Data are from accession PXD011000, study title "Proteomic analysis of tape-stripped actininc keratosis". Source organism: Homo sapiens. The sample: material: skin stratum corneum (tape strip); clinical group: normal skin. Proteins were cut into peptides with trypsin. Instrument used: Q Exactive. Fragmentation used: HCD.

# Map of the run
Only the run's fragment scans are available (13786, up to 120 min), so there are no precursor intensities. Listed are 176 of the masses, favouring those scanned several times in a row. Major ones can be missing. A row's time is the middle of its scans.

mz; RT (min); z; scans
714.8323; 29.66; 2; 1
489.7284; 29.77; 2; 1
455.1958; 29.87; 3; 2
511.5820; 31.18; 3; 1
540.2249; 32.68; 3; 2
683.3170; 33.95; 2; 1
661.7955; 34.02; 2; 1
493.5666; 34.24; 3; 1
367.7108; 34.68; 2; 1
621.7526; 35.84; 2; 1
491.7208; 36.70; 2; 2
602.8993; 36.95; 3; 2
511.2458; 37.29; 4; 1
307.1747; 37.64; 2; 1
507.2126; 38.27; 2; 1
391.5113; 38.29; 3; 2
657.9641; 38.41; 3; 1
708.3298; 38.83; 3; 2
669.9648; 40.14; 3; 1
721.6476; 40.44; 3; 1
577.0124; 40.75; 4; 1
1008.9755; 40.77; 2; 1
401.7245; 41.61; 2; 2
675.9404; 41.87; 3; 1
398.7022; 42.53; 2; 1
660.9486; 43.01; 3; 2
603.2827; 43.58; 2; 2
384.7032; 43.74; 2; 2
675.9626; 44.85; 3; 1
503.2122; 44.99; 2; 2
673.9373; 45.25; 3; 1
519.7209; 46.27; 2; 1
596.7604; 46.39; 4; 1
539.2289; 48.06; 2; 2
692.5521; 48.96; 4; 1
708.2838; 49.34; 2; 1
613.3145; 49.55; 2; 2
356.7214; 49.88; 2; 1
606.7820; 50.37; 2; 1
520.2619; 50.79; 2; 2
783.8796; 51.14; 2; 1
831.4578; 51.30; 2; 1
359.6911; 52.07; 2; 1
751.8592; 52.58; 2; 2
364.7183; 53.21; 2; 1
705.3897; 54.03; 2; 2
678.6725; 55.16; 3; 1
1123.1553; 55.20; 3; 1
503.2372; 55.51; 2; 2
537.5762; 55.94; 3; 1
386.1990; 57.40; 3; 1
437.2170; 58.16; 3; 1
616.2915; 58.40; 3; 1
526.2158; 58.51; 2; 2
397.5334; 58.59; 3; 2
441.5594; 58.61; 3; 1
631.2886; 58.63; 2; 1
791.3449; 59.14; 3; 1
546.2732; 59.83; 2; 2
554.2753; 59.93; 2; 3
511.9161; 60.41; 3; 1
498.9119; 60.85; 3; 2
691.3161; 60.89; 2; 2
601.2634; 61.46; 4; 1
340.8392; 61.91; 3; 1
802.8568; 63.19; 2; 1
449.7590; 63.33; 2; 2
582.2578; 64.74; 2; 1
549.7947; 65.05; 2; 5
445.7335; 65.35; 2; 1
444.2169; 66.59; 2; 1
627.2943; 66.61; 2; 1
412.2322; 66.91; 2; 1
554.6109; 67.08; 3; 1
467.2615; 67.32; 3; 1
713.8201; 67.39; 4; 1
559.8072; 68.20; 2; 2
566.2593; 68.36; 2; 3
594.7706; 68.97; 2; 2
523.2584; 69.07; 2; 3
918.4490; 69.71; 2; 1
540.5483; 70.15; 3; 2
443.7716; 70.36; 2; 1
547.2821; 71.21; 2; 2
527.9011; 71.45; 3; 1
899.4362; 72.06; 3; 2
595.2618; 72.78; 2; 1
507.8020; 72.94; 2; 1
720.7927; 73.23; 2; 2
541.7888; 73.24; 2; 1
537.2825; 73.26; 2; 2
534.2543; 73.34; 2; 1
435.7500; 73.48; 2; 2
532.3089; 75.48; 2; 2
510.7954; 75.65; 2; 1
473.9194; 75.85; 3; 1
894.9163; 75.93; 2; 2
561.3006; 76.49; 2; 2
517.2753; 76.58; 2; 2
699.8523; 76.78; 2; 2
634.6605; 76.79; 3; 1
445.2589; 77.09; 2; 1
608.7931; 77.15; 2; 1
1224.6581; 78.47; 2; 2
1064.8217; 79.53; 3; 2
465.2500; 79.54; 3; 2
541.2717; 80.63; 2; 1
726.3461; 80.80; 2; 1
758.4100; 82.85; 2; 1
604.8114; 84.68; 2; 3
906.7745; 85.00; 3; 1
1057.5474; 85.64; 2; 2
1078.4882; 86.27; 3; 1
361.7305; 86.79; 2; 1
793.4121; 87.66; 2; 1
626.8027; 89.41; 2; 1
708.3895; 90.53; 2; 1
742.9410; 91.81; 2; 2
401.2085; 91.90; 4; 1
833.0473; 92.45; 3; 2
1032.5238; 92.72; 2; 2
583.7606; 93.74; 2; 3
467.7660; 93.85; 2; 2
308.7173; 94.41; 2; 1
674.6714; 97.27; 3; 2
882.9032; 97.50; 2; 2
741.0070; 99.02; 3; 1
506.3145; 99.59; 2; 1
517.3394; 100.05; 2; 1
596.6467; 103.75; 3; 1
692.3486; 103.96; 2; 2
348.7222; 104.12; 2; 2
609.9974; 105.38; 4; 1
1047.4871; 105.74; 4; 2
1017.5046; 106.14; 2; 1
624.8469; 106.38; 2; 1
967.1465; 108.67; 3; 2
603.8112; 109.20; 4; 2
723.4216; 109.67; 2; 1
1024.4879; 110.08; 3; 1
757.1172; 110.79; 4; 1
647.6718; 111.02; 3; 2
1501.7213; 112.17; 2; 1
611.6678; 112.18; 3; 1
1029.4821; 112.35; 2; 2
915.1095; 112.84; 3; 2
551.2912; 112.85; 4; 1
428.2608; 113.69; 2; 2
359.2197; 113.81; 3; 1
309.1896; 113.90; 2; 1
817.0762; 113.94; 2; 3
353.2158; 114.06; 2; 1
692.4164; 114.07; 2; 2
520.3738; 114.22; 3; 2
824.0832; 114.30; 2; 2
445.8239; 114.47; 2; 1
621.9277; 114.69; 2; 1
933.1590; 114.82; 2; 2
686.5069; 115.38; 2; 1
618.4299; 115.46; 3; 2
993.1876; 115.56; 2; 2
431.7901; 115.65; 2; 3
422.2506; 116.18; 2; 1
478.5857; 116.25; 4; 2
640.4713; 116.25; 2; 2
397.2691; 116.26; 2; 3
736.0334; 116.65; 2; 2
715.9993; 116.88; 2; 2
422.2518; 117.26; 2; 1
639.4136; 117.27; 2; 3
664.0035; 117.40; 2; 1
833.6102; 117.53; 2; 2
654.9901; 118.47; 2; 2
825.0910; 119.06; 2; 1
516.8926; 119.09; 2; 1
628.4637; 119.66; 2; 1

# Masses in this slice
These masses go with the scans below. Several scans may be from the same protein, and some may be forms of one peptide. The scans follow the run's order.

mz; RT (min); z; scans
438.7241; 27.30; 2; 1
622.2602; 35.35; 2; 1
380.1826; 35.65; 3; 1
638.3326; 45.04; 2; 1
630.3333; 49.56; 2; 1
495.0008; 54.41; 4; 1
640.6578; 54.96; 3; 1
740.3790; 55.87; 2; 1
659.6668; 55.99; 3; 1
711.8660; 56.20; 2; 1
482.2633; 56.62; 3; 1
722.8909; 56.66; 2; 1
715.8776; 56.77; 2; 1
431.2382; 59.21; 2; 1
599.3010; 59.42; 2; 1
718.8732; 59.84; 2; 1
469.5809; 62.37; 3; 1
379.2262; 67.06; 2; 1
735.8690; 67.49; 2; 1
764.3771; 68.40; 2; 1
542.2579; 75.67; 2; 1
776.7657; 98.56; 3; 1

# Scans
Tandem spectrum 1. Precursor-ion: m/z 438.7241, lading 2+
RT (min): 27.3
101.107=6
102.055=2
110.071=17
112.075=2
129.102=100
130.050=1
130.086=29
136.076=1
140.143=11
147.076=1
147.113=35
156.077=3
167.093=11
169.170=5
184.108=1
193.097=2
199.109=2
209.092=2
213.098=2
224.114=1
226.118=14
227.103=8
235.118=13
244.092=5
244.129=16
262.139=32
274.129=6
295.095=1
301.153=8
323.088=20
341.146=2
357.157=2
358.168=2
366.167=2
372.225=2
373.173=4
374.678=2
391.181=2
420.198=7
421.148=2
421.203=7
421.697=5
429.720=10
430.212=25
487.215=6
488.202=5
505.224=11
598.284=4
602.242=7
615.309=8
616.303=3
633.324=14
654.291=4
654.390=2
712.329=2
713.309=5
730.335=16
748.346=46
Interpretation: KDKNEDK - 99%
Explained peaks: {"y(1)": 147.11, "y(2)": 262.14, "y(3)": 391.18, "y(4)": 505.22, "y(5)": 633.32, "y(6)": 748.35, "y(6)^2": 374.68, "b(2)": 244.13, "b(3)": 372.23, "b(5)": 615.31, "b(6)": 730.34, "y(1)-18": 129.10, "y(1)-17": 130.09, "y(3)-18": 373.17, "y(4)-18": 487.22, "y(4)-17": 488.20, "y(6)-17^2": 366.17, "b(2)-18": 226.12, "b(2)-17": 227.10, "b(5)-17": 598.28, "b(6)-18": 712.33, "b(6)-17": 713.31, "b(6)-17^2": 357.16, "a(1)": 101.11, "parent-18^2": 429.72, "parent-17^2": 430.21, "internal NE": 244.09, "immonium E": 102.06}

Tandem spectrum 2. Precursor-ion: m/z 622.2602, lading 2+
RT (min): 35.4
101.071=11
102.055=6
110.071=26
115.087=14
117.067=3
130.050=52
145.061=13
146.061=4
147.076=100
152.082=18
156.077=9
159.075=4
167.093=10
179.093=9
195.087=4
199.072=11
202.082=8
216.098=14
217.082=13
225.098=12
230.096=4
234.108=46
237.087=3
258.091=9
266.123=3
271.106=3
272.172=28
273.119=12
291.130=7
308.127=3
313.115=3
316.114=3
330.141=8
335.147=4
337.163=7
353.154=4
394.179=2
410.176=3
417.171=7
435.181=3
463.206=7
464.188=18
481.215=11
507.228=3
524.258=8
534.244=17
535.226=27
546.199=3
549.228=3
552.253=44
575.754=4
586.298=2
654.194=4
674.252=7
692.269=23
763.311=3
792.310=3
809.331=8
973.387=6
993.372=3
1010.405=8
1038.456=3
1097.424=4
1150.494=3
Interpretation: QSHGAAPC[+57.0215]SGGSQ - 99%
Explained peaks: {"y(1)": 147.08, "y(2)": 234.11, "y(3)": 291.13, "y(5)": 435.18, "y(7)": 692.27, "y(8)": 763.31, "b(2)": 216.10, "b(3)": 353.15, "b(4)": 410.18, "b(5)": 481.22, "b(6)": 552.25, "b(8)": 809.33, "b(11)": 1010.41, "b(12)": 1097.42, "b(12)^2": 549.23, "y(1)-17": 130.05, "y(2)-17": 217.08, "y(3)-18": 273.12, "y(4)-18": 330.14, "y(5)-18": 417.17, "y(7)-18": 674.25, "b(2)-17": 199.07, "b(3)-18": 335.15, "b(5)-18": 463.21, "b(5)-17": 464.19, "b(6)-18": 534.24, "b(6)-17": 535.23, "b(8)-17": 792.31, "b(11)-17": 993.37, "a(1)": 101.07, "a(6)": 524.26, "internal SG-28": 117.07, "internal SG": 145.06, "internal HG-28": 167.09, "internal HG": 195.09, "internal SGG": 202.08, "internal SH": 225.10, "internal PC[+57.0215]-28": 230.10, "internal PC[+57.0215]": 258.09, "internal HGA": 266.12, "internal HGAA": 337.16, "internal PC[+57.0215]SGGS": 546.20, "immonium H": 110.07}

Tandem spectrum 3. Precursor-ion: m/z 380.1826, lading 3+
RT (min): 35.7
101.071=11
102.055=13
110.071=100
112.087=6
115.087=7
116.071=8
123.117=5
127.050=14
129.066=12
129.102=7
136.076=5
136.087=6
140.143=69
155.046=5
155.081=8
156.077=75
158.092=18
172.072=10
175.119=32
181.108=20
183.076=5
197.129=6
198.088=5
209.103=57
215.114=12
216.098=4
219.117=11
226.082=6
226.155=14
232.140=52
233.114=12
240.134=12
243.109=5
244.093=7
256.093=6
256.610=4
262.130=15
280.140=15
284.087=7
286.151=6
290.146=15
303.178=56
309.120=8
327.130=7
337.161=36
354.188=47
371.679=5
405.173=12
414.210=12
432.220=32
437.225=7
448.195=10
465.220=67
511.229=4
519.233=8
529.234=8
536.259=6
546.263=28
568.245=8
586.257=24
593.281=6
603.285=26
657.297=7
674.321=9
Interpretation: HAAGQAGNEAGR - 99%
Explained peaks: {"y(1)": 175.12, "y(2)": 232.14, "y(3)": 303.18, "y(4)": 432.22, "y(5)": 546.26, "y(6)": 603.29, "y(7)": 674.32, "b(2)": 209.10, "b(3)": 280.14, "b(4)": 337.16, "b(5)": 465.22, "b(5)^2": 233.11, "b(6)": 536.26, "b(7)": 593.28, "y(1)-17": 158.09, "y(2)-17": 215.11, "y(3)-17": 286.15, "y(4)-18": 414.21, "y(5)-17": 529.23, "y(6)-17": 586.26, "y(7)-17": 657.30, "b(3)-18": 262.13, "b(5)-17": 448.20, "b(6)-17": 519.23, "a(2)": 181.11, "a(5)": 437.23, "internal AG": 129.07, "internal GN": 172.07, "internal NE-28": 216.10, "internal NE-18": 226.08, "internal AGN": 243.11, "internal NE": 244.09, "immonium Q": 101.07, "immonium E": 102.06, "immonium H": 110.07, "immonium R-17": 112.09}

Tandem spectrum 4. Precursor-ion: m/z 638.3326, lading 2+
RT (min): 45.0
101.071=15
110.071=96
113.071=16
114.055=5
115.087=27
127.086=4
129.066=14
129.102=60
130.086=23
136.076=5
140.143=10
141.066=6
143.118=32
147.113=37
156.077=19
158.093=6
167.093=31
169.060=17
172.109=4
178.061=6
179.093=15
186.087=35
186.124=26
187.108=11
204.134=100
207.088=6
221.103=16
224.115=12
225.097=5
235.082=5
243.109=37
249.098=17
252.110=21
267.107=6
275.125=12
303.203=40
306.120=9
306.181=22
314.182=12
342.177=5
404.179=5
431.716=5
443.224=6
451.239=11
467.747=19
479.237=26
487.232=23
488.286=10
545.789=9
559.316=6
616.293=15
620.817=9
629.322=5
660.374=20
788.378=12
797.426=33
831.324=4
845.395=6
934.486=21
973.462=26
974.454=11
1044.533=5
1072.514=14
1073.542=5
Interpretation: GQGVHHTAGQVGK - 99%
Explained peaks: {"y(1)": 147.11, "y(2)": 204.13, "y(3)": 303.20, "y(5)": 488.29, "y(6)": 559.32, "y(7)": 660.37, "y(8)": 797.43, "y(9)": 934.49, "y(9)^2": 467.75, "y(11)^2": 545.79, "b(2)": 186.09, "b(3)": 243.11, "b(4)": 342.18, "b(5)": 479.24, "b(6)": 616.29, "b(8)": 788.38, "b(9)": 845.40, "b(10)": 973.46, "b(10)^2": 487.23, "y(1)-18": 129.10, "y(1)-17": 130.09, "y(2)-18": 186.12, "y(2)-17": 187.11, "y(11)-17": 1073.54, "b(2)-17": 169.06, "b(3)-18": 225.10, "a(2)": 158.09, "a(4)": 314.18, "a(5)": 451.24, "parent-18^2": 629.32, "internal AG": 129.07, "internal HH": 275.13, "immonium Q": 101.07, "immonium H": 110.07}

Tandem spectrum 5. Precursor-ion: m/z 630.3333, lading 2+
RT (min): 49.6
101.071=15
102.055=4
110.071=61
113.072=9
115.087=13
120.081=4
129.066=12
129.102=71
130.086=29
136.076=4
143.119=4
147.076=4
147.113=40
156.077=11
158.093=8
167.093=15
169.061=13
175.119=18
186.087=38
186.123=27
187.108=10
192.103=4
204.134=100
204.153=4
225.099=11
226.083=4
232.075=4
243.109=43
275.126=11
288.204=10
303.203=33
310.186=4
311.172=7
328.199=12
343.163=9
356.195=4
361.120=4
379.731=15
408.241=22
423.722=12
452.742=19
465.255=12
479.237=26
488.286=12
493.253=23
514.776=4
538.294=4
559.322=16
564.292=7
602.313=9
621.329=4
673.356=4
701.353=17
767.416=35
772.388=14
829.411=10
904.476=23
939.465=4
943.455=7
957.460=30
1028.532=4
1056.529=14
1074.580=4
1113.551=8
Interpretation: GQGIHHAAGQVGK - 99%
Explained peaks: {"y(1)": 147.11, "y(2)": 204.13, "y(3)": 303.20, "y(5)": 488.29, "y(6)": 559.32, "y(8)": 767.42, "y(9)": 904.48, "y(9)^2": 452.74, "y(11)": 1074.58, "b(2)": 186.09, "b(3)": 243.11, "b(4)": 356.20, "b(5)": 493.25, "b(7)": 701.35, "b(8)": 772.39, "b(9)": 829.41, "b(10)": 957.46, "b(10)^2": 479.24, "b(11)": 1056.53, "b(12)": 1113.55, "y(1)-18": 129.10, "y(1)-17": 130.09, "y(2)-18": 186.12, "y(2)-17": 187.11, "b(2)-17": 169.06, "b(3)-18": 225.10, "b(3)-17": 226.08, "b(10)-18": 939.47, "a(2)": 158.09, "a(4)": 328.20, "a(5)": 465.26, "a(7)": 673.36, "parent-18^2": 621.33, "internal AG": 129.07, "internal HH": 275.13, "immonium Q": 101.07, "immonium H": 110.07}

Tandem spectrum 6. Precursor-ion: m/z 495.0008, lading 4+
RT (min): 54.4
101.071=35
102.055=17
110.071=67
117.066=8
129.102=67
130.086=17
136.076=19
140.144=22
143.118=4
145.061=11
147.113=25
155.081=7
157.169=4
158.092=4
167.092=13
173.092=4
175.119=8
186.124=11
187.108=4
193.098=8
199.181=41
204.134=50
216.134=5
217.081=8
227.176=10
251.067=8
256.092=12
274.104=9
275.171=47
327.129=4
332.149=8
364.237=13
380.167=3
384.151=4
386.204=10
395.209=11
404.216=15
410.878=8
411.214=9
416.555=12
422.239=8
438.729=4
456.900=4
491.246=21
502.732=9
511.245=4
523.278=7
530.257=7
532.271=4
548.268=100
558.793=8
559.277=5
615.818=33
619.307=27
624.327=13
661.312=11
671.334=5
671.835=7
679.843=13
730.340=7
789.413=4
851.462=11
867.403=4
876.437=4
Interpretation: LIHH[+57.0215]GVHHGANQAGSEAGK - 25%; else LIHHGVH[+57.0215]HGANQAGSEAGK - 25%; else [+57.0215]-LIHHGVHHGANQAGSEAGK - 10%; else LIHHGVHH[+57.0215]GANQAGSEAGK - 5%
Too few site-determining ions to place the modification firmly.
Explained peaks, taking the likeliest candidate: {"y(1)": 147.11, "y(2)": 204.13, "y(3)": 275.17, "y(4)": 404.22, "y(5)": 491.25, "y(6)": 548.27, "y(7)": 619.31, "b(2)": 227.18, "b(3)": 364.24, "b(7)": 851.46, "b(9)^2": 523.28, "b(10)^2": 558.79, "b(11)^2": 615.82, "b(11)^3": 410.88, "b(12)^2": 679.84, "y(1)-18": 129.10, "y(1)-17": 130.09, "y(2)-18": 186.12, "y(2)-17": 187.11, "y(4)-18": 386.20, "y(6)-18": 530.26, "y(8)-17": 730.34, "y(17)-17^2": 867.40, "b(12)-17^2": 671.33, "a(2)": 199.18, "internal GS-28": 117.07, "internal GS": 145.06, "internal SE": 217.08, "internal GSE-18": 256.09, "internal GSE": 274.10, "internal HH[+57.0215]": 332.15, "internal HGAN": 380.17, "immonium Q": 101.07, "immonium E": 102.06, "immonium H": 110.07, "b(11)^3 iso1": 411.21}

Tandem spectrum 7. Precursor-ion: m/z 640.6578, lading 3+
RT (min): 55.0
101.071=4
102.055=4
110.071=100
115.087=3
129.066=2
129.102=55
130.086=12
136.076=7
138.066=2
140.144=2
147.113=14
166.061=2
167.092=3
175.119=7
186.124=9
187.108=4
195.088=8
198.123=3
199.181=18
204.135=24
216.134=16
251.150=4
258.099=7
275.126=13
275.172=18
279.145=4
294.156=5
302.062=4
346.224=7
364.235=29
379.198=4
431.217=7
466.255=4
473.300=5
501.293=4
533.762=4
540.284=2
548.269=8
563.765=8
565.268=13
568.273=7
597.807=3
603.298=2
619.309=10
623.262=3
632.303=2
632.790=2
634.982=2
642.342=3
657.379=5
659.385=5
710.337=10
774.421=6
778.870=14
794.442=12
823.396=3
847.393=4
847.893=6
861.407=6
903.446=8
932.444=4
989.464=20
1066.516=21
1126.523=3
Interpretation: LIHHGVHHGANQAGSEAGK - 99%
Explained peaks: {"y(1)": 147.11, "y(2)": 204.14, "y(3)": 275.17, "y(6)": 548.27, "y(7)": 619.31, "y(9)": 861.41, "y(10)": 932.44, "y(11)": 989.46, "y(12)": 1126.52, "y(12)^2": 563.77, "y(15)^2": 710.34, "y(16)^2": 778.87, "y(17)^2": 847.39, "y(17)^3": 565.27, "b(3)": 364.24, "b(4)": 501.29, "b(4)^2": 251.15, "b(6)": 657.38, "b(7)": 794.44, "b(8)^2": 466.26, "b(16)^2": 823.40, "y(1)-18": 129.10, "y(1)-17": 130.09, "y(2)-18": 186.12, "y(2)-17": 187.11, "b(3)-18": 346.22, "a(2)": 199.18, "a(4)": 473.30, "parent-17^3": 634.98, "internal GA": 129.07, "internal HG-28": 167.09, "internal HG": 195.09, "internal HH": 275.13, "internal HGV": 294.16, "internal HHGV": 431.22, "immonium Q": 101.07, "immonium E": 102.06, "immonium H": 110.07, "y(17)^2 iso1": 847.89}

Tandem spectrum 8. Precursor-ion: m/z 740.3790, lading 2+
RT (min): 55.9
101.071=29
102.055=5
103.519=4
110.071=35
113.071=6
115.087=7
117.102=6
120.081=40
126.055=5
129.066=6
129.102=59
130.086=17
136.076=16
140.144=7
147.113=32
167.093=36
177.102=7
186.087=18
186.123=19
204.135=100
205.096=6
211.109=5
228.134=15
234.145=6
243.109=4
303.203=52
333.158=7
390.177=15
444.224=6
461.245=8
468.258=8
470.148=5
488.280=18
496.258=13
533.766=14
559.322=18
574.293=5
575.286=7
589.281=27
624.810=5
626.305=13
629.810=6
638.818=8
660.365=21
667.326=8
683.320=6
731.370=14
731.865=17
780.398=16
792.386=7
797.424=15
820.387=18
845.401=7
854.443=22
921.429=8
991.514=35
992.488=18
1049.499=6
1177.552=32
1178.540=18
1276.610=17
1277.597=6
Interpretation: FGQGVHH[+57.0215]TAGQVGK - 45%; else FGQGVH[+57.0215]HTAGQVGK - 30%
Too few site-determining ions to place the modification firmly.
Explained peaks, taking the likeliest candidate: {"y(1)": 147.11, "y(2)": 204.14, "y(3)": 303.20, "y(5)": 488.28, "y(6)": 559.32, "y(7)": 660.37, "y(8)": 854.44, "y(9)": 991.51, "y(9)^2": 496.26, "y(11)^2": 574.29, "b(2)": 205.10, "b(3)": 333.16, "b(4)": 390.18, "b(6)": 626.31, "b(7)": 820.39, "b(8)": 921.43, "b(9)": 992.49, "b(10)": 1049.50, "b(11)": 1177.55, "b(11)^2": 589.28, "b(12)": 1276.61, "b(12)^2": 638.82, "b(13)^2": 667.33, "y(1)-18": 129.10, "y(1)-17": 130.09, "y(2)-18": 186.12, "b(12)-18^2": 629.81, "a(2)": 177.10, "parent-18^2": 731.37, "parent-17^2": 731.87, "internal AG": 129.07, "internal GQ": 186.09, "internal QV": 228.13, "internal GQG": 243.11, "immonium Q": 101.07, "immonium H": 110.07, "immonium F": 120.08}

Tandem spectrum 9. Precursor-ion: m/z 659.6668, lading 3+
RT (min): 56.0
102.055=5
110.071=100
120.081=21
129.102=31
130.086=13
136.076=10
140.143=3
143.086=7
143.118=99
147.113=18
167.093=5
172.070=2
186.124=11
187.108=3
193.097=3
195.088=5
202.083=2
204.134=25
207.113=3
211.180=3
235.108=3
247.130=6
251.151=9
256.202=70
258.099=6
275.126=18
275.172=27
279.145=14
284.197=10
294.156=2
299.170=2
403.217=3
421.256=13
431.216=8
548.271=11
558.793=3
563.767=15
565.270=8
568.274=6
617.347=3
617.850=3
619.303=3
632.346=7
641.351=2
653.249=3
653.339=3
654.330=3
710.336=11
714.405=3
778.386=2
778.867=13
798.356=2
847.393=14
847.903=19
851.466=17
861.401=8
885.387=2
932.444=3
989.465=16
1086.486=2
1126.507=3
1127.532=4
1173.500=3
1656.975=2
Against scan 7, the neutral mass is about 57.03 Da heavier. Shared peaks include scan 7's y(9), y(10), y(11), y(12)^2, y(15)^2, y(16)^2, y(17)^2 and y(17)^3. Shifted by that mass: scan 7's b(3) to 421.26, b(6) to 714.41, b(7) to 851.47.
Interpretation: [+57.0215]-LIHHGVHHGANQAGSEAGK - 70%
Explained peaks: {"y(1)": 147.11, "y(2)": 204.13, "y(3)": 275.17, "y(6)": 548.27, "y(7)": 619.30, "y(9)": 861.40, "y(10)": 932.44, "y(11)": 989.47, "y(12)^2": 563.77, "y(15)^2": 710.34, "y(16)^2": 778.87, "y(17)^2": 847.39, "y(17)^3": 565.27, "b(2)": 284.20, "b(3)": 421.26, "b(6)": 714.41, "b(7)": 851.47, "b(10)^2": 558.79, "y(1)-18": 129.10, "y(1)-17": 130.09, "y(2)-18": 186.12, "y(2)-17": 187.11, "b(5)-18^2": 299.17, "b(15)-18^2": 778.39, "a(1)": 143.12, "a(2)": 256.20, "internal HG-28": 167.09, "internal HG": 195.09, "internal HH-28": 247.13, "internal IH": 251.15, "internal HH": 275.13, "internal HGV": 294.16, "internal HHGV": 431.22, "immonium E": 102.06, "immonium H": 110.07}

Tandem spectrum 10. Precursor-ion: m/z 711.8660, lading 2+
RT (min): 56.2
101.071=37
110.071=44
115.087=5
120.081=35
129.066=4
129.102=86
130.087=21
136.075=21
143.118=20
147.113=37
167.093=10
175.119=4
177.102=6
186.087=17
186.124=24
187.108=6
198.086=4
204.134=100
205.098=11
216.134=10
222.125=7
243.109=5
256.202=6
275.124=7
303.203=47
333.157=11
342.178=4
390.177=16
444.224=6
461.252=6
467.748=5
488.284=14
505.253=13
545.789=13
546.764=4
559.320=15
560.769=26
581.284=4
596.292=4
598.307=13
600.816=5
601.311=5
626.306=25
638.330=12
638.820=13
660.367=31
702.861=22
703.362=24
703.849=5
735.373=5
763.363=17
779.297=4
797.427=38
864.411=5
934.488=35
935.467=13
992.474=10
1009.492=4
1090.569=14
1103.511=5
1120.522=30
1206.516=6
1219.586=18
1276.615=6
Compared with scan 4, the neutral mass is about 147.07 Da heavier. Recurring here: scan 4's y(3), y(5), y(6), y(7), y(8), y(9), y(9)^2 and y(11)^2. Shifted by that mass: scan 4's b(2) to 333.16 (b(3) here), b(3) to 390.18 (b(4) here), b(5) to 626.31 (b(6) here), b(6) to 763.36 (b(7) here), b(9) to 992.47 (b(10) here).
Interpretation: FGQGVHHTAGQVGK - 99%
Explained peaks: {"y(1)": 147.11, "y(2)": 204.13, "y(3)": 303.20, "y(5)": 488.28, "y(6)": 559.32, "y(7)": 660.37, "y(8)": 797.43, "y(9)": 934.49, "y(9)^2": 467.75, "y(11)": 1090.57, "y(11)^2": 545.79, "y(13)^2": 638.33, "b(2)": 205.10, "b(3)": 333.16, "b(4)": 390.18, "b(6)": 626.31, "b(7)": 763.36, "b(8)": 864.41, "b(10)": 992.47, "b(11)": 1120.52, "b(11)^2": 560.77, "b(12)": 1219.59, "b(13)": 1276.62, "b(13)^2": 638.82, "y(1)-18": 129.10, "y(1)-17": 130.09, "y(2)-18": 186.12, "y(2)-17": 187.11, "y(12)-18^2": 600.82, "y(12)-17^2": 601.31, "b(11)-17": 1103.51, "a(2)": 177.10, "a(6)": 598.31, "a(7)": 735.37, "parent-18^2": 702.86, "parent-17^2": 703.36, "internal AG": 129.07, "internal GQ": 186.09, "internal GQG": 243.11, "internal HH": 275.12, "internal GQGV": 342.18, "immonium Q": 101.07, "immonium H": 110.07, "immonium F": 120.08}

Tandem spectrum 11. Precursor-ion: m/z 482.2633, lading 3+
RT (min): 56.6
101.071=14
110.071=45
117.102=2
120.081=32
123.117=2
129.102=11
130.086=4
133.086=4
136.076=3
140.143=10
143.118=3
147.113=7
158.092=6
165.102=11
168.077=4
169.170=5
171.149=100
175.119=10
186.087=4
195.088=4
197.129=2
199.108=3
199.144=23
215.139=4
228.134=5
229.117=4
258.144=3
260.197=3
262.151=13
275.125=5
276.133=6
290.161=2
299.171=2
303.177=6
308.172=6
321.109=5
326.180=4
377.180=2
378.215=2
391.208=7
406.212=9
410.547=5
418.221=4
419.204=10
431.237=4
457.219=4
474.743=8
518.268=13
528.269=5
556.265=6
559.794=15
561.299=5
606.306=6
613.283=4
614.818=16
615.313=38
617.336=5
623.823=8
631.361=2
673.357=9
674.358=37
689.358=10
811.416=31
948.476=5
Interpretation: VVQGLHHGVSQAGR - 99%
Explained peaks: {"y(1)": 175.12, "y(3)": 303.18, "y(4)": 431.24, "y(5)": 518.27, "y(6)": 617.34, "y(7)": 674.36, "y(8)": 811.42, "y(8)^2": 406.21, "y(9)": 948.48, "y(9)^2": 474.74, "y(11)^2": 559.79, "y(12)^2": 623.82, "y(13)^2": 673.36, "b(2)": 199.14, "y(1)-17": 158.09, "y(12)-18^2": 614.82, "y(12)-17^2": 615.31, "a(2)": 171.15, "internal QG": 186.09, "internal HG": 195.09, "internal VQ": 228.13, "internal HH": 275.13, "internal QGL": 299.17, "internal GLH": 308.17, "immonium Q": 101.07, "immonium H": 110.07}

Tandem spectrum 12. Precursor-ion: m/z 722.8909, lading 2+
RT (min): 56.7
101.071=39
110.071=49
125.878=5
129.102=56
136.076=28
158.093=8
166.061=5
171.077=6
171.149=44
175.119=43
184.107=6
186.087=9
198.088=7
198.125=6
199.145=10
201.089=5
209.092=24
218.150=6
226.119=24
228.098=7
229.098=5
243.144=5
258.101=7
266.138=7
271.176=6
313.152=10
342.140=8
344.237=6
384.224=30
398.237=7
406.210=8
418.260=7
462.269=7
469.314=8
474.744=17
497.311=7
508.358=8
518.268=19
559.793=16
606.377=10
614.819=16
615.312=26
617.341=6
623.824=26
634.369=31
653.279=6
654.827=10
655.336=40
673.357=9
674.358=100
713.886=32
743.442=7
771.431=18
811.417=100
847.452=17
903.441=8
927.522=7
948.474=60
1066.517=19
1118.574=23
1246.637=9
The same neutral mass as scan 11, in a different charge state and at about the same time. Shared peaks include scan 11's y(7), y(8), y(8)^2, y(9), y(9)^2, y(11)^2, y(12)^2 and y(13)^2.
Interpretation: VVQGLHHGVSQAGR - 99%
Explained peaks: {"y(1)": 175.12, "y(5)": 518.27, "y(6)": 617.34, "y(7)": 674.36, "y(8)": 811.42, "y(8)^2": 406.21, "y(9)": 948.47, "y(9)^2": 474.74, "y(11)": 1118.57, "y(11)^2": 559.79, "y(12)": 1246.64, "y(12)^2": 623.82, "y(13)^2": 673.36, "b(2)": 199.15, "b(4)": 384.22, "b(5)": 497.31, "b(6)": 634.37, "b(7)": 771.43, "b(9)": 927.52, "y(1)-17": 158.09, "y(12)-18^2": 614.82, "y(12)-17^2": 615.31, "a(2)": 171.15, "a(5)": 469.31, "parent-18^2": 713.89, "internal QG": 186.09, "internal VQGL": 398.24, "immonium Q": 101.07, "immonium H": 110.07}

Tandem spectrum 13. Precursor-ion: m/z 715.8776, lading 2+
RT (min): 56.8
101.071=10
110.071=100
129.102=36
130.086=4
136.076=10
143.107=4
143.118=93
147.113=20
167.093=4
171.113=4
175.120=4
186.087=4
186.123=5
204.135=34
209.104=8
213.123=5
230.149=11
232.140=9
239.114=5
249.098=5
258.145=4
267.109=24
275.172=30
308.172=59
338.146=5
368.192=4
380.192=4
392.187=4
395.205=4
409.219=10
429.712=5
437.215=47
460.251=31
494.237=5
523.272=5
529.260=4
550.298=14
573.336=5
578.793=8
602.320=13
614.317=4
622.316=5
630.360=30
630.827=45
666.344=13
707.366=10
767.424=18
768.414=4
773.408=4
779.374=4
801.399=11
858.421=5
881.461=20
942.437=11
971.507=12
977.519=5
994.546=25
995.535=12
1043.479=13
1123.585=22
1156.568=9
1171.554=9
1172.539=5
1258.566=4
Interpretation: VAHEINHGIGQAGK - 99%
Explained peaks: {"y(1)": 147.11, "y(2)": 204.14, "y(3)": 275.17, "y(5)": 460.25, "y(6)": 573.34, "y(7)": 630.36, "y(9)": 881.46, "y(10)": 994.55, "y(11)": 1123.59, "y(12)^2": 630.83, "y(13)^2": 666.34, "b(2)": 171.11, "b(3)": 308.17, "b(4)": 437.22, "b(5)": 550.30, "b(7)": 801.40, "b(8)": 858.42, "b(8)^2": 429.71, "b(9)": 971.51, "b(11)^2": 578.79, "b(12)^2": 614.32, "y(1)-18": 129.10, "y(1)-17": 130.09, "y(2)-18": 186.12, "y(3)-17": 258.15, "y(10)-17": 977.52, "y(12)-17^2": 622.32, "a(2)": 143.12, "a(4)": 409.22, "a(7)": 773.41, "parent-17^2": 707.37, "internal GQ": 186.09, "internal AH": 209.10, "internal HE-28": 239.11, "internal HE-18": 249.10, "internal HE": 267.11, "internal AHE": 338.15, "internal HEI": 380.19, "internal HEIN": 494.24, "immonium Q": 101.07, "immonium H": 110.07}

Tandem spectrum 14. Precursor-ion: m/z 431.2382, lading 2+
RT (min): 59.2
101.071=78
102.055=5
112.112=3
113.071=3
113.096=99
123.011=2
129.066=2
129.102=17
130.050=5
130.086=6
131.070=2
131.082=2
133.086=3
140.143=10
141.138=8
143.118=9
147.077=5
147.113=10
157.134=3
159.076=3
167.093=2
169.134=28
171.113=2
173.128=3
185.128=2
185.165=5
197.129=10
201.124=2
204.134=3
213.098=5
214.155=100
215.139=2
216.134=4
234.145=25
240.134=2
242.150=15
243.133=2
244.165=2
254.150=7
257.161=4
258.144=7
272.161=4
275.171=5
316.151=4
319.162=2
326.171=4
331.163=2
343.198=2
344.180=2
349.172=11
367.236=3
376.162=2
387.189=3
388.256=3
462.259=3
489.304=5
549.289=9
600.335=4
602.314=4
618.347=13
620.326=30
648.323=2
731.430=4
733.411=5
Interpretation: not identified

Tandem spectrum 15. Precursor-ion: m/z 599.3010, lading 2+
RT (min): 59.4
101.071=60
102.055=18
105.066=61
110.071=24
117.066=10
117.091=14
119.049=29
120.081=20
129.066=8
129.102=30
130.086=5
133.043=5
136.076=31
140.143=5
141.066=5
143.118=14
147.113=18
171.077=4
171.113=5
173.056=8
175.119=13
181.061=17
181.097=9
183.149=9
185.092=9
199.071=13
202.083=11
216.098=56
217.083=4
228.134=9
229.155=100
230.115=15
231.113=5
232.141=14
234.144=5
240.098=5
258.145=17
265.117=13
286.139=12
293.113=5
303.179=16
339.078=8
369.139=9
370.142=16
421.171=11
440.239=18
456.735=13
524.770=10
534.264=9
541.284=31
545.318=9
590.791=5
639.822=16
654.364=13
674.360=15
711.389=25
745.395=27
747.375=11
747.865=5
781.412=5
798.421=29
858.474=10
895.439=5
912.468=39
Interpretation: DGINSGITHAGR - 99%
Explained peaks: {"y(1)": 175.12, "y(2)": 232.14, "y(3)": 303.18, "y(4)": 440.24, "y(5)": 541.28, "y(6)": 654.36, "y(7)": 711.39, "y(8)": 798.42, "y(9)": 912.47, "y(9)^2": 456.74, "b(2)": 173.06, "b(3)": 286.14, "a(3)": 258.15, "parent-17^2": 590.79, "immonium H": 110.07}

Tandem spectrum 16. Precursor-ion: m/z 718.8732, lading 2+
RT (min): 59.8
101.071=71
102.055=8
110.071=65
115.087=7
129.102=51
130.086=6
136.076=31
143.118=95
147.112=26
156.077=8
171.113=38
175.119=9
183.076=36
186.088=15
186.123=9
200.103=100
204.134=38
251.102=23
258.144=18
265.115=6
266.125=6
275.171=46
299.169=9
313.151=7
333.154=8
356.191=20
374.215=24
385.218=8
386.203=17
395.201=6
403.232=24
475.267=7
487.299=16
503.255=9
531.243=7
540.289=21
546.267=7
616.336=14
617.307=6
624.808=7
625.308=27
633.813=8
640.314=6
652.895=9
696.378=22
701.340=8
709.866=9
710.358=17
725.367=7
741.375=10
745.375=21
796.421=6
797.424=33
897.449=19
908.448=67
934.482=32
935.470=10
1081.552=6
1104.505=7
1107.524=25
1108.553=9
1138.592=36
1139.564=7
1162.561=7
Interpretation: AVQGFHTGVHQAGK - 99%
Explained peaks: {"y(1)": 147.11, "y(2)": 204.13, "y(3)": 275.17, "y(4)": 403.23, "y(5)": 540.29, "y(7)": 696.38, "y(8)": 797.42, "y(9)": 934.48, "y(10)": 1081.55, "y(12)^2": 633.81, "b(2)": 171.11, "b(3)": 299.17, "b(4)": 356.19, "b(5)": 503.26, "b(6)": 640.31, "b(7)": 741.38, "b(9)": 897.45, "b(11)": 1162.56, "b(12)^2": 617.31, "y(1)-18": 129.10, "y(1)-17": 130.09, "y(2)-18": 186.12, "y(3)-17": 258.14, "y(4)-18": 385.22, "y(4)-17": 386.20, "y(12)-18^2": 624.81, "y(12)-17^2": 625.31, "a(2)": 143.12, "a(5)": 475.27, "parent-18^2": 709.87, "parent-17^2": 710.36, "internal QG": 186.09, "internal QA": 200.10, "internal HQ": 266.13, "internal QGF": 333.15, "internal HTGV": 395.20, "immonium Q": 101.07, "immonium H": 110.07}

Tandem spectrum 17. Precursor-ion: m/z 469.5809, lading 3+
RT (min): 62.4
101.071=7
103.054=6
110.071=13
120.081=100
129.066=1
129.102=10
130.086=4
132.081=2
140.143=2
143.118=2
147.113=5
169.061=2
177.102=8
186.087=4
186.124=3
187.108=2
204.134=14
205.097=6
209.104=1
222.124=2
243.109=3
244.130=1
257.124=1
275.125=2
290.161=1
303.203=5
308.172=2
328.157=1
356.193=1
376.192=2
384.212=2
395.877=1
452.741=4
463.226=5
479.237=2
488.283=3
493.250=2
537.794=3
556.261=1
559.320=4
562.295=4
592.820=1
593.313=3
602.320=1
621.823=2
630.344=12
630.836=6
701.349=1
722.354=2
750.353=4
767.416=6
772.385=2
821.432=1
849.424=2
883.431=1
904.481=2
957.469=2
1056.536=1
Relative to scan 5, this peptide measures about 147.07 Da heavier. Shared peaks include scan 5's y(1), y(2), y(3), y(5), y(6), y(8), y(9) and y(9)^2.
Interpretation: FGQGIHHAAGQVGK - 99%
Explained peaks: {"y(1)": 147.11, "y(2)": 204.13, "y(3)": 303.20, "y(5)": 488.28, "y(6)": 559.32, "y(8)": 767.42, "y(8)^2": 384.21, "y(9)": 904.48, "y(9)^2": 452.74, "y(11)^2": 537.79, "b(2)": 205.10, "y(1)-18": 129.10, "y(1)-17": 130.09, "y(2)-18": 186.12, "y(2)-17": 187.11, "y(12)-17^2": 593.31, "y(13)-17^2": 621.82, "a(2)": 177.10, "internal AG": 129.07, "internal GQ": 186.09, "internal HA": 209.10, "internal GQG": 243.11, "internal AGQ": 257.12, "internal HH": 275.13, "internal GIH": 308.17, "internal GQGI": 356.19, "immonium Q": 101.07, "immonium H": 110.07, "immonium F": 120.08}

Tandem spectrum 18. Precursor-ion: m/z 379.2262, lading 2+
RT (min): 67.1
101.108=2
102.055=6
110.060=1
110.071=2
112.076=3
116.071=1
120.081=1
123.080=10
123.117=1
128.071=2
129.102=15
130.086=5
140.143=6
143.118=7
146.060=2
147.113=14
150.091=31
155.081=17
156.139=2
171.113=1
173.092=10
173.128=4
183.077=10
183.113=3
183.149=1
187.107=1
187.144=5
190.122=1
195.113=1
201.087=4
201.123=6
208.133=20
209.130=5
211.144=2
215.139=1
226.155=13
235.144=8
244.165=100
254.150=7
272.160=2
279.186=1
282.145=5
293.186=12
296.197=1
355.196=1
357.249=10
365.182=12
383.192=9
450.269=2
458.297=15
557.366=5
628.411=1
Interpretation: EAVTIPK - 99%
Explained peaks: {"y(1)": 147.11, "y(2)": 244.17, "y(3)": 357.25, "y(4)": 458.30, "y(5)": 557.37, "y(5)^2": 279.19, "b(2)": 201.09, "y(1)-18": 129.10, "y(1)-17": 130.09, "y(2)-18": 226.16, "b(2)-18": 183.08, "b(3)-18": 282.15, "b(4)-18": 383.19, "a(1)": 102.06, "a(2)": 173.09, "a(3)": 272.16, "internal AV-28": 143.12, "internal AV": 171.11, "internal VT-28": 173.13, "internal VT-18": 183.11, "internal IP-28": 183.15, "internal TI-28": 187.14, "internal VT": 201.12, "internal IP": 211.14, "internal TI": 215.14, "immonium K": 101.11}

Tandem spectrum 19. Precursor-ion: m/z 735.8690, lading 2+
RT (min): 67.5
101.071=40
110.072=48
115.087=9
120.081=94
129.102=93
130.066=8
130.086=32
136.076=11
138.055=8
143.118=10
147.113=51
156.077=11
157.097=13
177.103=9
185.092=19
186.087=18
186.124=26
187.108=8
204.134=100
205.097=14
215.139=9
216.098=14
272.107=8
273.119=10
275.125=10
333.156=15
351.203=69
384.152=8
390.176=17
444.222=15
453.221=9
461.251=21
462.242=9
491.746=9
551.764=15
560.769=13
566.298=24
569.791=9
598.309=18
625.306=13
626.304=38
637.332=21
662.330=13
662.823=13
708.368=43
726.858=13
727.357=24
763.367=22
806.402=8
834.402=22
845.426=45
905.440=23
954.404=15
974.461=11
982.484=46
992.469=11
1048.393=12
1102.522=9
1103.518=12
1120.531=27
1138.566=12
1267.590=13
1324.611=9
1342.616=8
Interpretation: FGQGVHHAASQFGK - 99%
Explained peaks: {"y(1)": 147.11, "y(2)": 204.13, "y(3)": 351.20, "y(5)": 566.30, "y(6)": 637.33, "y(7)": 708.37, "y(8)": 845.43, "y(9)": 982.48, "y(9)^2": 491.75, "y(11)": 1138.57, "y(11)^2": 569.79, "y(13)^2": 662.33, "b(2)": 205.10, "b(3)": 333.16, "b(4)": 390.18, "b(6)": 626.30, "b(7)": 763.37, "b(8)": 834.40, "b(9)": 905.44, "b(9)^2": 453.22, "b(10)": 992.47, "b(11)": 1120.53, "b(11)^2": 560.77, "b(12)": 1267.59, "b(13)": 1324.61, "y(1)-18": 129.10, "y(1)-17": 130.09, "y(2)-18": 186.12, "y(2)-17": 187.11, "y(4)-18": 461.25, "b(9)-18^2": 444.22, "b(10)-18": 974.46, "b(11)-18": 1102.52, "b(11)-18^2": 551.76, "a(2)": 177.10, "a(6)": 598.31, "a(8)": 806.40, "parent-18^2": 726.86, "parent-17^2": 727.36, "internal GV": 157.10, "internal GQ": 186.09, "internal SQ": 216.10, "internal HH": 275.13, "immonium Q": 101.07, "immonium H": 110.07, "immonium F": 120.08, "b(11)-18 iso1": 1103.52}

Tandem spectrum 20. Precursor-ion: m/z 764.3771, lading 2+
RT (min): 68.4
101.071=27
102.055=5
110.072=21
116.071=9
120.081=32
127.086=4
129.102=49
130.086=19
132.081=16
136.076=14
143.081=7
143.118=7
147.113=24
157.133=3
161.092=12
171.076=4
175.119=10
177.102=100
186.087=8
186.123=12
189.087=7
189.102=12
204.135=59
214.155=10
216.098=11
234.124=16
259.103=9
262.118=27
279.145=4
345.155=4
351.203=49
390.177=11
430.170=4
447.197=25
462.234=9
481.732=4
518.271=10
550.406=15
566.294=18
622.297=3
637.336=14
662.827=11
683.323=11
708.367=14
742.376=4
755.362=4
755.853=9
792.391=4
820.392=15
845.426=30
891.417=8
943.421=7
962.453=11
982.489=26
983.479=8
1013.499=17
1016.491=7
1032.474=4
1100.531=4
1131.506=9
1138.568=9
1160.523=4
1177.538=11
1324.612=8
Compared with scan 19, the neutral mass is about 57.02 Da heavier. The peaks in common include scan 19's y(2), y(3), y(5), y(6), y(7), y(8), y(9) and y(11). Shifted by that mass: that scan's b(2) to 262.12, b(3) to 390.18, b(4) to 447.20, b(6) to 683.32, b(7) to 820.39.
Interpretation: [+57.0215]-FGQGVHHAASQFGK - 70%
Explained peaks: {"y(1)": 147.11, "y(2)": 204.14, "y(3)": 351.20, "y(5)": 566.29, "y(6)": 637.34, "y(7)": 708.37, "y(8)": 845.43, "y(9)": 982.49, "y(11)": 1138.57, "b(2)": 262.12, "b(3)": 390.18, "b(4)": 447.20, "b(6)": 683.32, "b(7)": 820.39, "b(8)": 891.42, "b(9)": 962.45, "b(9)^2": 481.73, "b(11)": 1177.54, "b(12)": 1324.61, "y(1)-18": 129.10, "y(1)-17": 130.09, "y(2)-18": 186.12, "y(4)-17": 462.23, "b(4)-17": 430.17, "b(10)-17": 1032.47, "b(11)-17": 1160.52, "a(1)": 177.10, "a(2)": 234.12, "a(7)": 792.39, "parent-18^2": 755.36, "parent-17^2": 755.85, "internal AA": 143.08, "internal GQ": 186.09, "internal SQ": 216.10, "immonium Q": 101.07, "immonium H": 110.07, "immonium F": 120.08}

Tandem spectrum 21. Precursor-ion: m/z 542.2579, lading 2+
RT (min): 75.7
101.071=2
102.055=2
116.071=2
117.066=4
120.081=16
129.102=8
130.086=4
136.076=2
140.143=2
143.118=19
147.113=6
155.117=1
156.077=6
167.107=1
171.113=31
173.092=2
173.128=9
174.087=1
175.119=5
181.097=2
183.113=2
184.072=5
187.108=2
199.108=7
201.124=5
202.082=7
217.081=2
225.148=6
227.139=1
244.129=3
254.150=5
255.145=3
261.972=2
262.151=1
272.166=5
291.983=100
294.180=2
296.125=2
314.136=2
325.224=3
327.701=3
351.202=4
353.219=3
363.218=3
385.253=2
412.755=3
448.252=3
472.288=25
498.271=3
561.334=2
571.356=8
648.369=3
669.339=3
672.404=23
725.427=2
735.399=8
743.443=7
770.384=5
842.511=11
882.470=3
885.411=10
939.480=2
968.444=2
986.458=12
Interpretation: PTDTGNFGFK - 99%
Explained peaks: {"y(1)": 147.11, "y(2)": 294.18, "y(3)": 351.20, "y(4)": 498.27, "y(6)": 669.34, "y(7)": 770.38, "y(8)": 885.41, "y(9)": 986.46, "b(2)": 199.11, "b(3)": 314.14, "y(1)-18": 129.10, "y(1)-17": 130.09, "y(9)-18": 968.44, "b(2)-18": 181.10, "b(3)-18": 296.13, "a(2)": 171.11, "immonium F": 120.08}

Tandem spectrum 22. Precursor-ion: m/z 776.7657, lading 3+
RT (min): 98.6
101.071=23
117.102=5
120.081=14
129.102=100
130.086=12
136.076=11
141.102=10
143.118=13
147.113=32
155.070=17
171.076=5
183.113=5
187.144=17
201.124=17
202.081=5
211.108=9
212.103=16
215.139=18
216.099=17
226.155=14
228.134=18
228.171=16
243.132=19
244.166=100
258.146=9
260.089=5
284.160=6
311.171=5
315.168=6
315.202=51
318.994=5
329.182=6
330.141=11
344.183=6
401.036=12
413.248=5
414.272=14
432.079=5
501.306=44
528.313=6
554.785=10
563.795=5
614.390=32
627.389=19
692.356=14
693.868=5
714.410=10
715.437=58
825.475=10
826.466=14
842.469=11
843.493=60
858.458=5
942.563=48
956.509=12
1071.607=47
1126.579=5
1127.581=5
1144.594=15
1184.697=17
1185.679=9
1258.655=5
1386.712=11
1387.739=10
Interpretation: VKGTAGLSQNSTLEVQTLSVAPK - 99%
Explained peaks: {"y(1)": 147.11, "y(2)": 244.17, "y(3)": 315.20, "y(4)": 414.27, "y(5)": 501.31, "y(6)": 614.39, "y(7)": 715.44, "y(8)": 843.49, "y(9)": 942.56, "y(10)": 1071.61, "y(11)": 1184.70, "b(2)": 228.17, "b(7)": 627.39, "b(8)": 714.41, "b(9)": 842.47, "b(10)": 956.51, "b(12)": 1144.59, "b(14)": 1386.71, "b(14)^2": 693.87, "y(1)-18": 129.10, "y(1)-17": 130.09, "y(2)-18": 226.16, "y(8)-18": 825.48, "y(8)-17": 826.47, "y(8)-18^2": 413.25, "b(12)-18": 1126.58, "b(12)-17": 1127.58, "b(12)-18^2": 563.80, "internal LS-18": 183.11, "internal TL-28": 187.14, "internal LS": 201.12, "internal NS": 202.08, "internal TL": 215.14, "internal SQ": 216.10, "internal VQ": 228.13, "internal LE": 243.13, "internal GLS": 258.15, "internal LSQ-18": 311.17, "internal LSQ": 329.18, "internal SQN": 330.14, "internal TLE": 344.18, "immonium Q": 101.07}

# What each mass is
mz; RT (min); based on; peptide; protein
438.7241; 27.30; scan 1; KDKNEDK; S100A7 (or a close relative)
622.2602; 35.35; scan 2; QSHGAAPC[+57.0215]SGGSQ; S100A7 (or a close relative)
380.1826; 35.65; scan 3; HAAGQAGNEAGR; SBSN
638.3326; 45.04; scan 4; GQGVHHTAGQVGK; SBSN
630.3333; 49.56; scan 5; GQGIHHAAGQVGK; SBSN
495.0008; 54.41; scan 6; LIHH[+57.0215]GVHHGANQAGSEAGK (only a guess); SBSN, if the peptide is right
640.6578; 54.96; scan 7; LIHHGVHHGANQAGSEAGK; SBSN
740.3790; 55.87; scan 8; FGQGVHH[+57.0215]TAGQVGK (only a guess); SBSN, if the peptide is right
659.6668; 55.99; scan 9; [+57.0215]-LIHHGVHHGANQAGSEAGK (uncertain); SBSN, if the peptide is right
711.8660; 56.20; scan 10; FGQGVHHTAGQVGK; SBSN
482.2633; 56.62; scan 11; VVQGLHHGVSQAGR; SBSN
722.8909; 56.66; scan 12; VVQGLHHGVSQAGR; SBSN
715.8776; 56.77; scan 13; VAHEINHGIGQAGK; SBSN
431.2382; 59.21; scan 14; unknown; -
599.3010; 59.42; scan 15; DGINSGITHAGR; SBSN
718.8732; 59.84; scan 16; AVQGFHTGVHQAGK; SBSN
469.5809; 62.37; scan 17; FGQGIHHAAGQVGK; SBSN
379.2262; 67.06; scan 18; EAVTIPK; GSDMA
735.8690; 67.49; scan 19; FGQGVHHAASQFGK; SBSN
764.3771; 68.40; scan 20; [+57.0215]-FGQGVHHAASQFGK (uncertain); SBSN, if the peptide is right
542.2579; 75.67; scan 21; PTDTGNFGFK; GSDMA
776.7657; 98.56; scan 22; VKGTAGLSQNSTLEVQTLSVAPK; GSDMA

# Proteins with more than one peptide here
- Scans 1 and 2: 2 peptides of Protein S100-A7 (S100A7, P31151). These scans cover residues 62-68 and 89-101 of its 101 residues. Each could also come from a close relative.
- Scans 3, 4, 5, 7, 10, 11, 12, 13, 15, 16, 17 and 19: 11 peptides of Suprabasin (SBSN, Q6UWP8). These scans cover residues 52-63, 97-110, 133-151, 176-187, 224-237, 278-291, 350-363, 404-417 and 476-489 of its 590 residues. Scans 6, 8, 9 and 20 may belong here too.
- Scans 18, 21 and 22: 3 peptides of Gasdermin-A (GSDMA, Q96QA5). These scans cover residues 73-82, 101-123 and 193-199 of its 445 residues.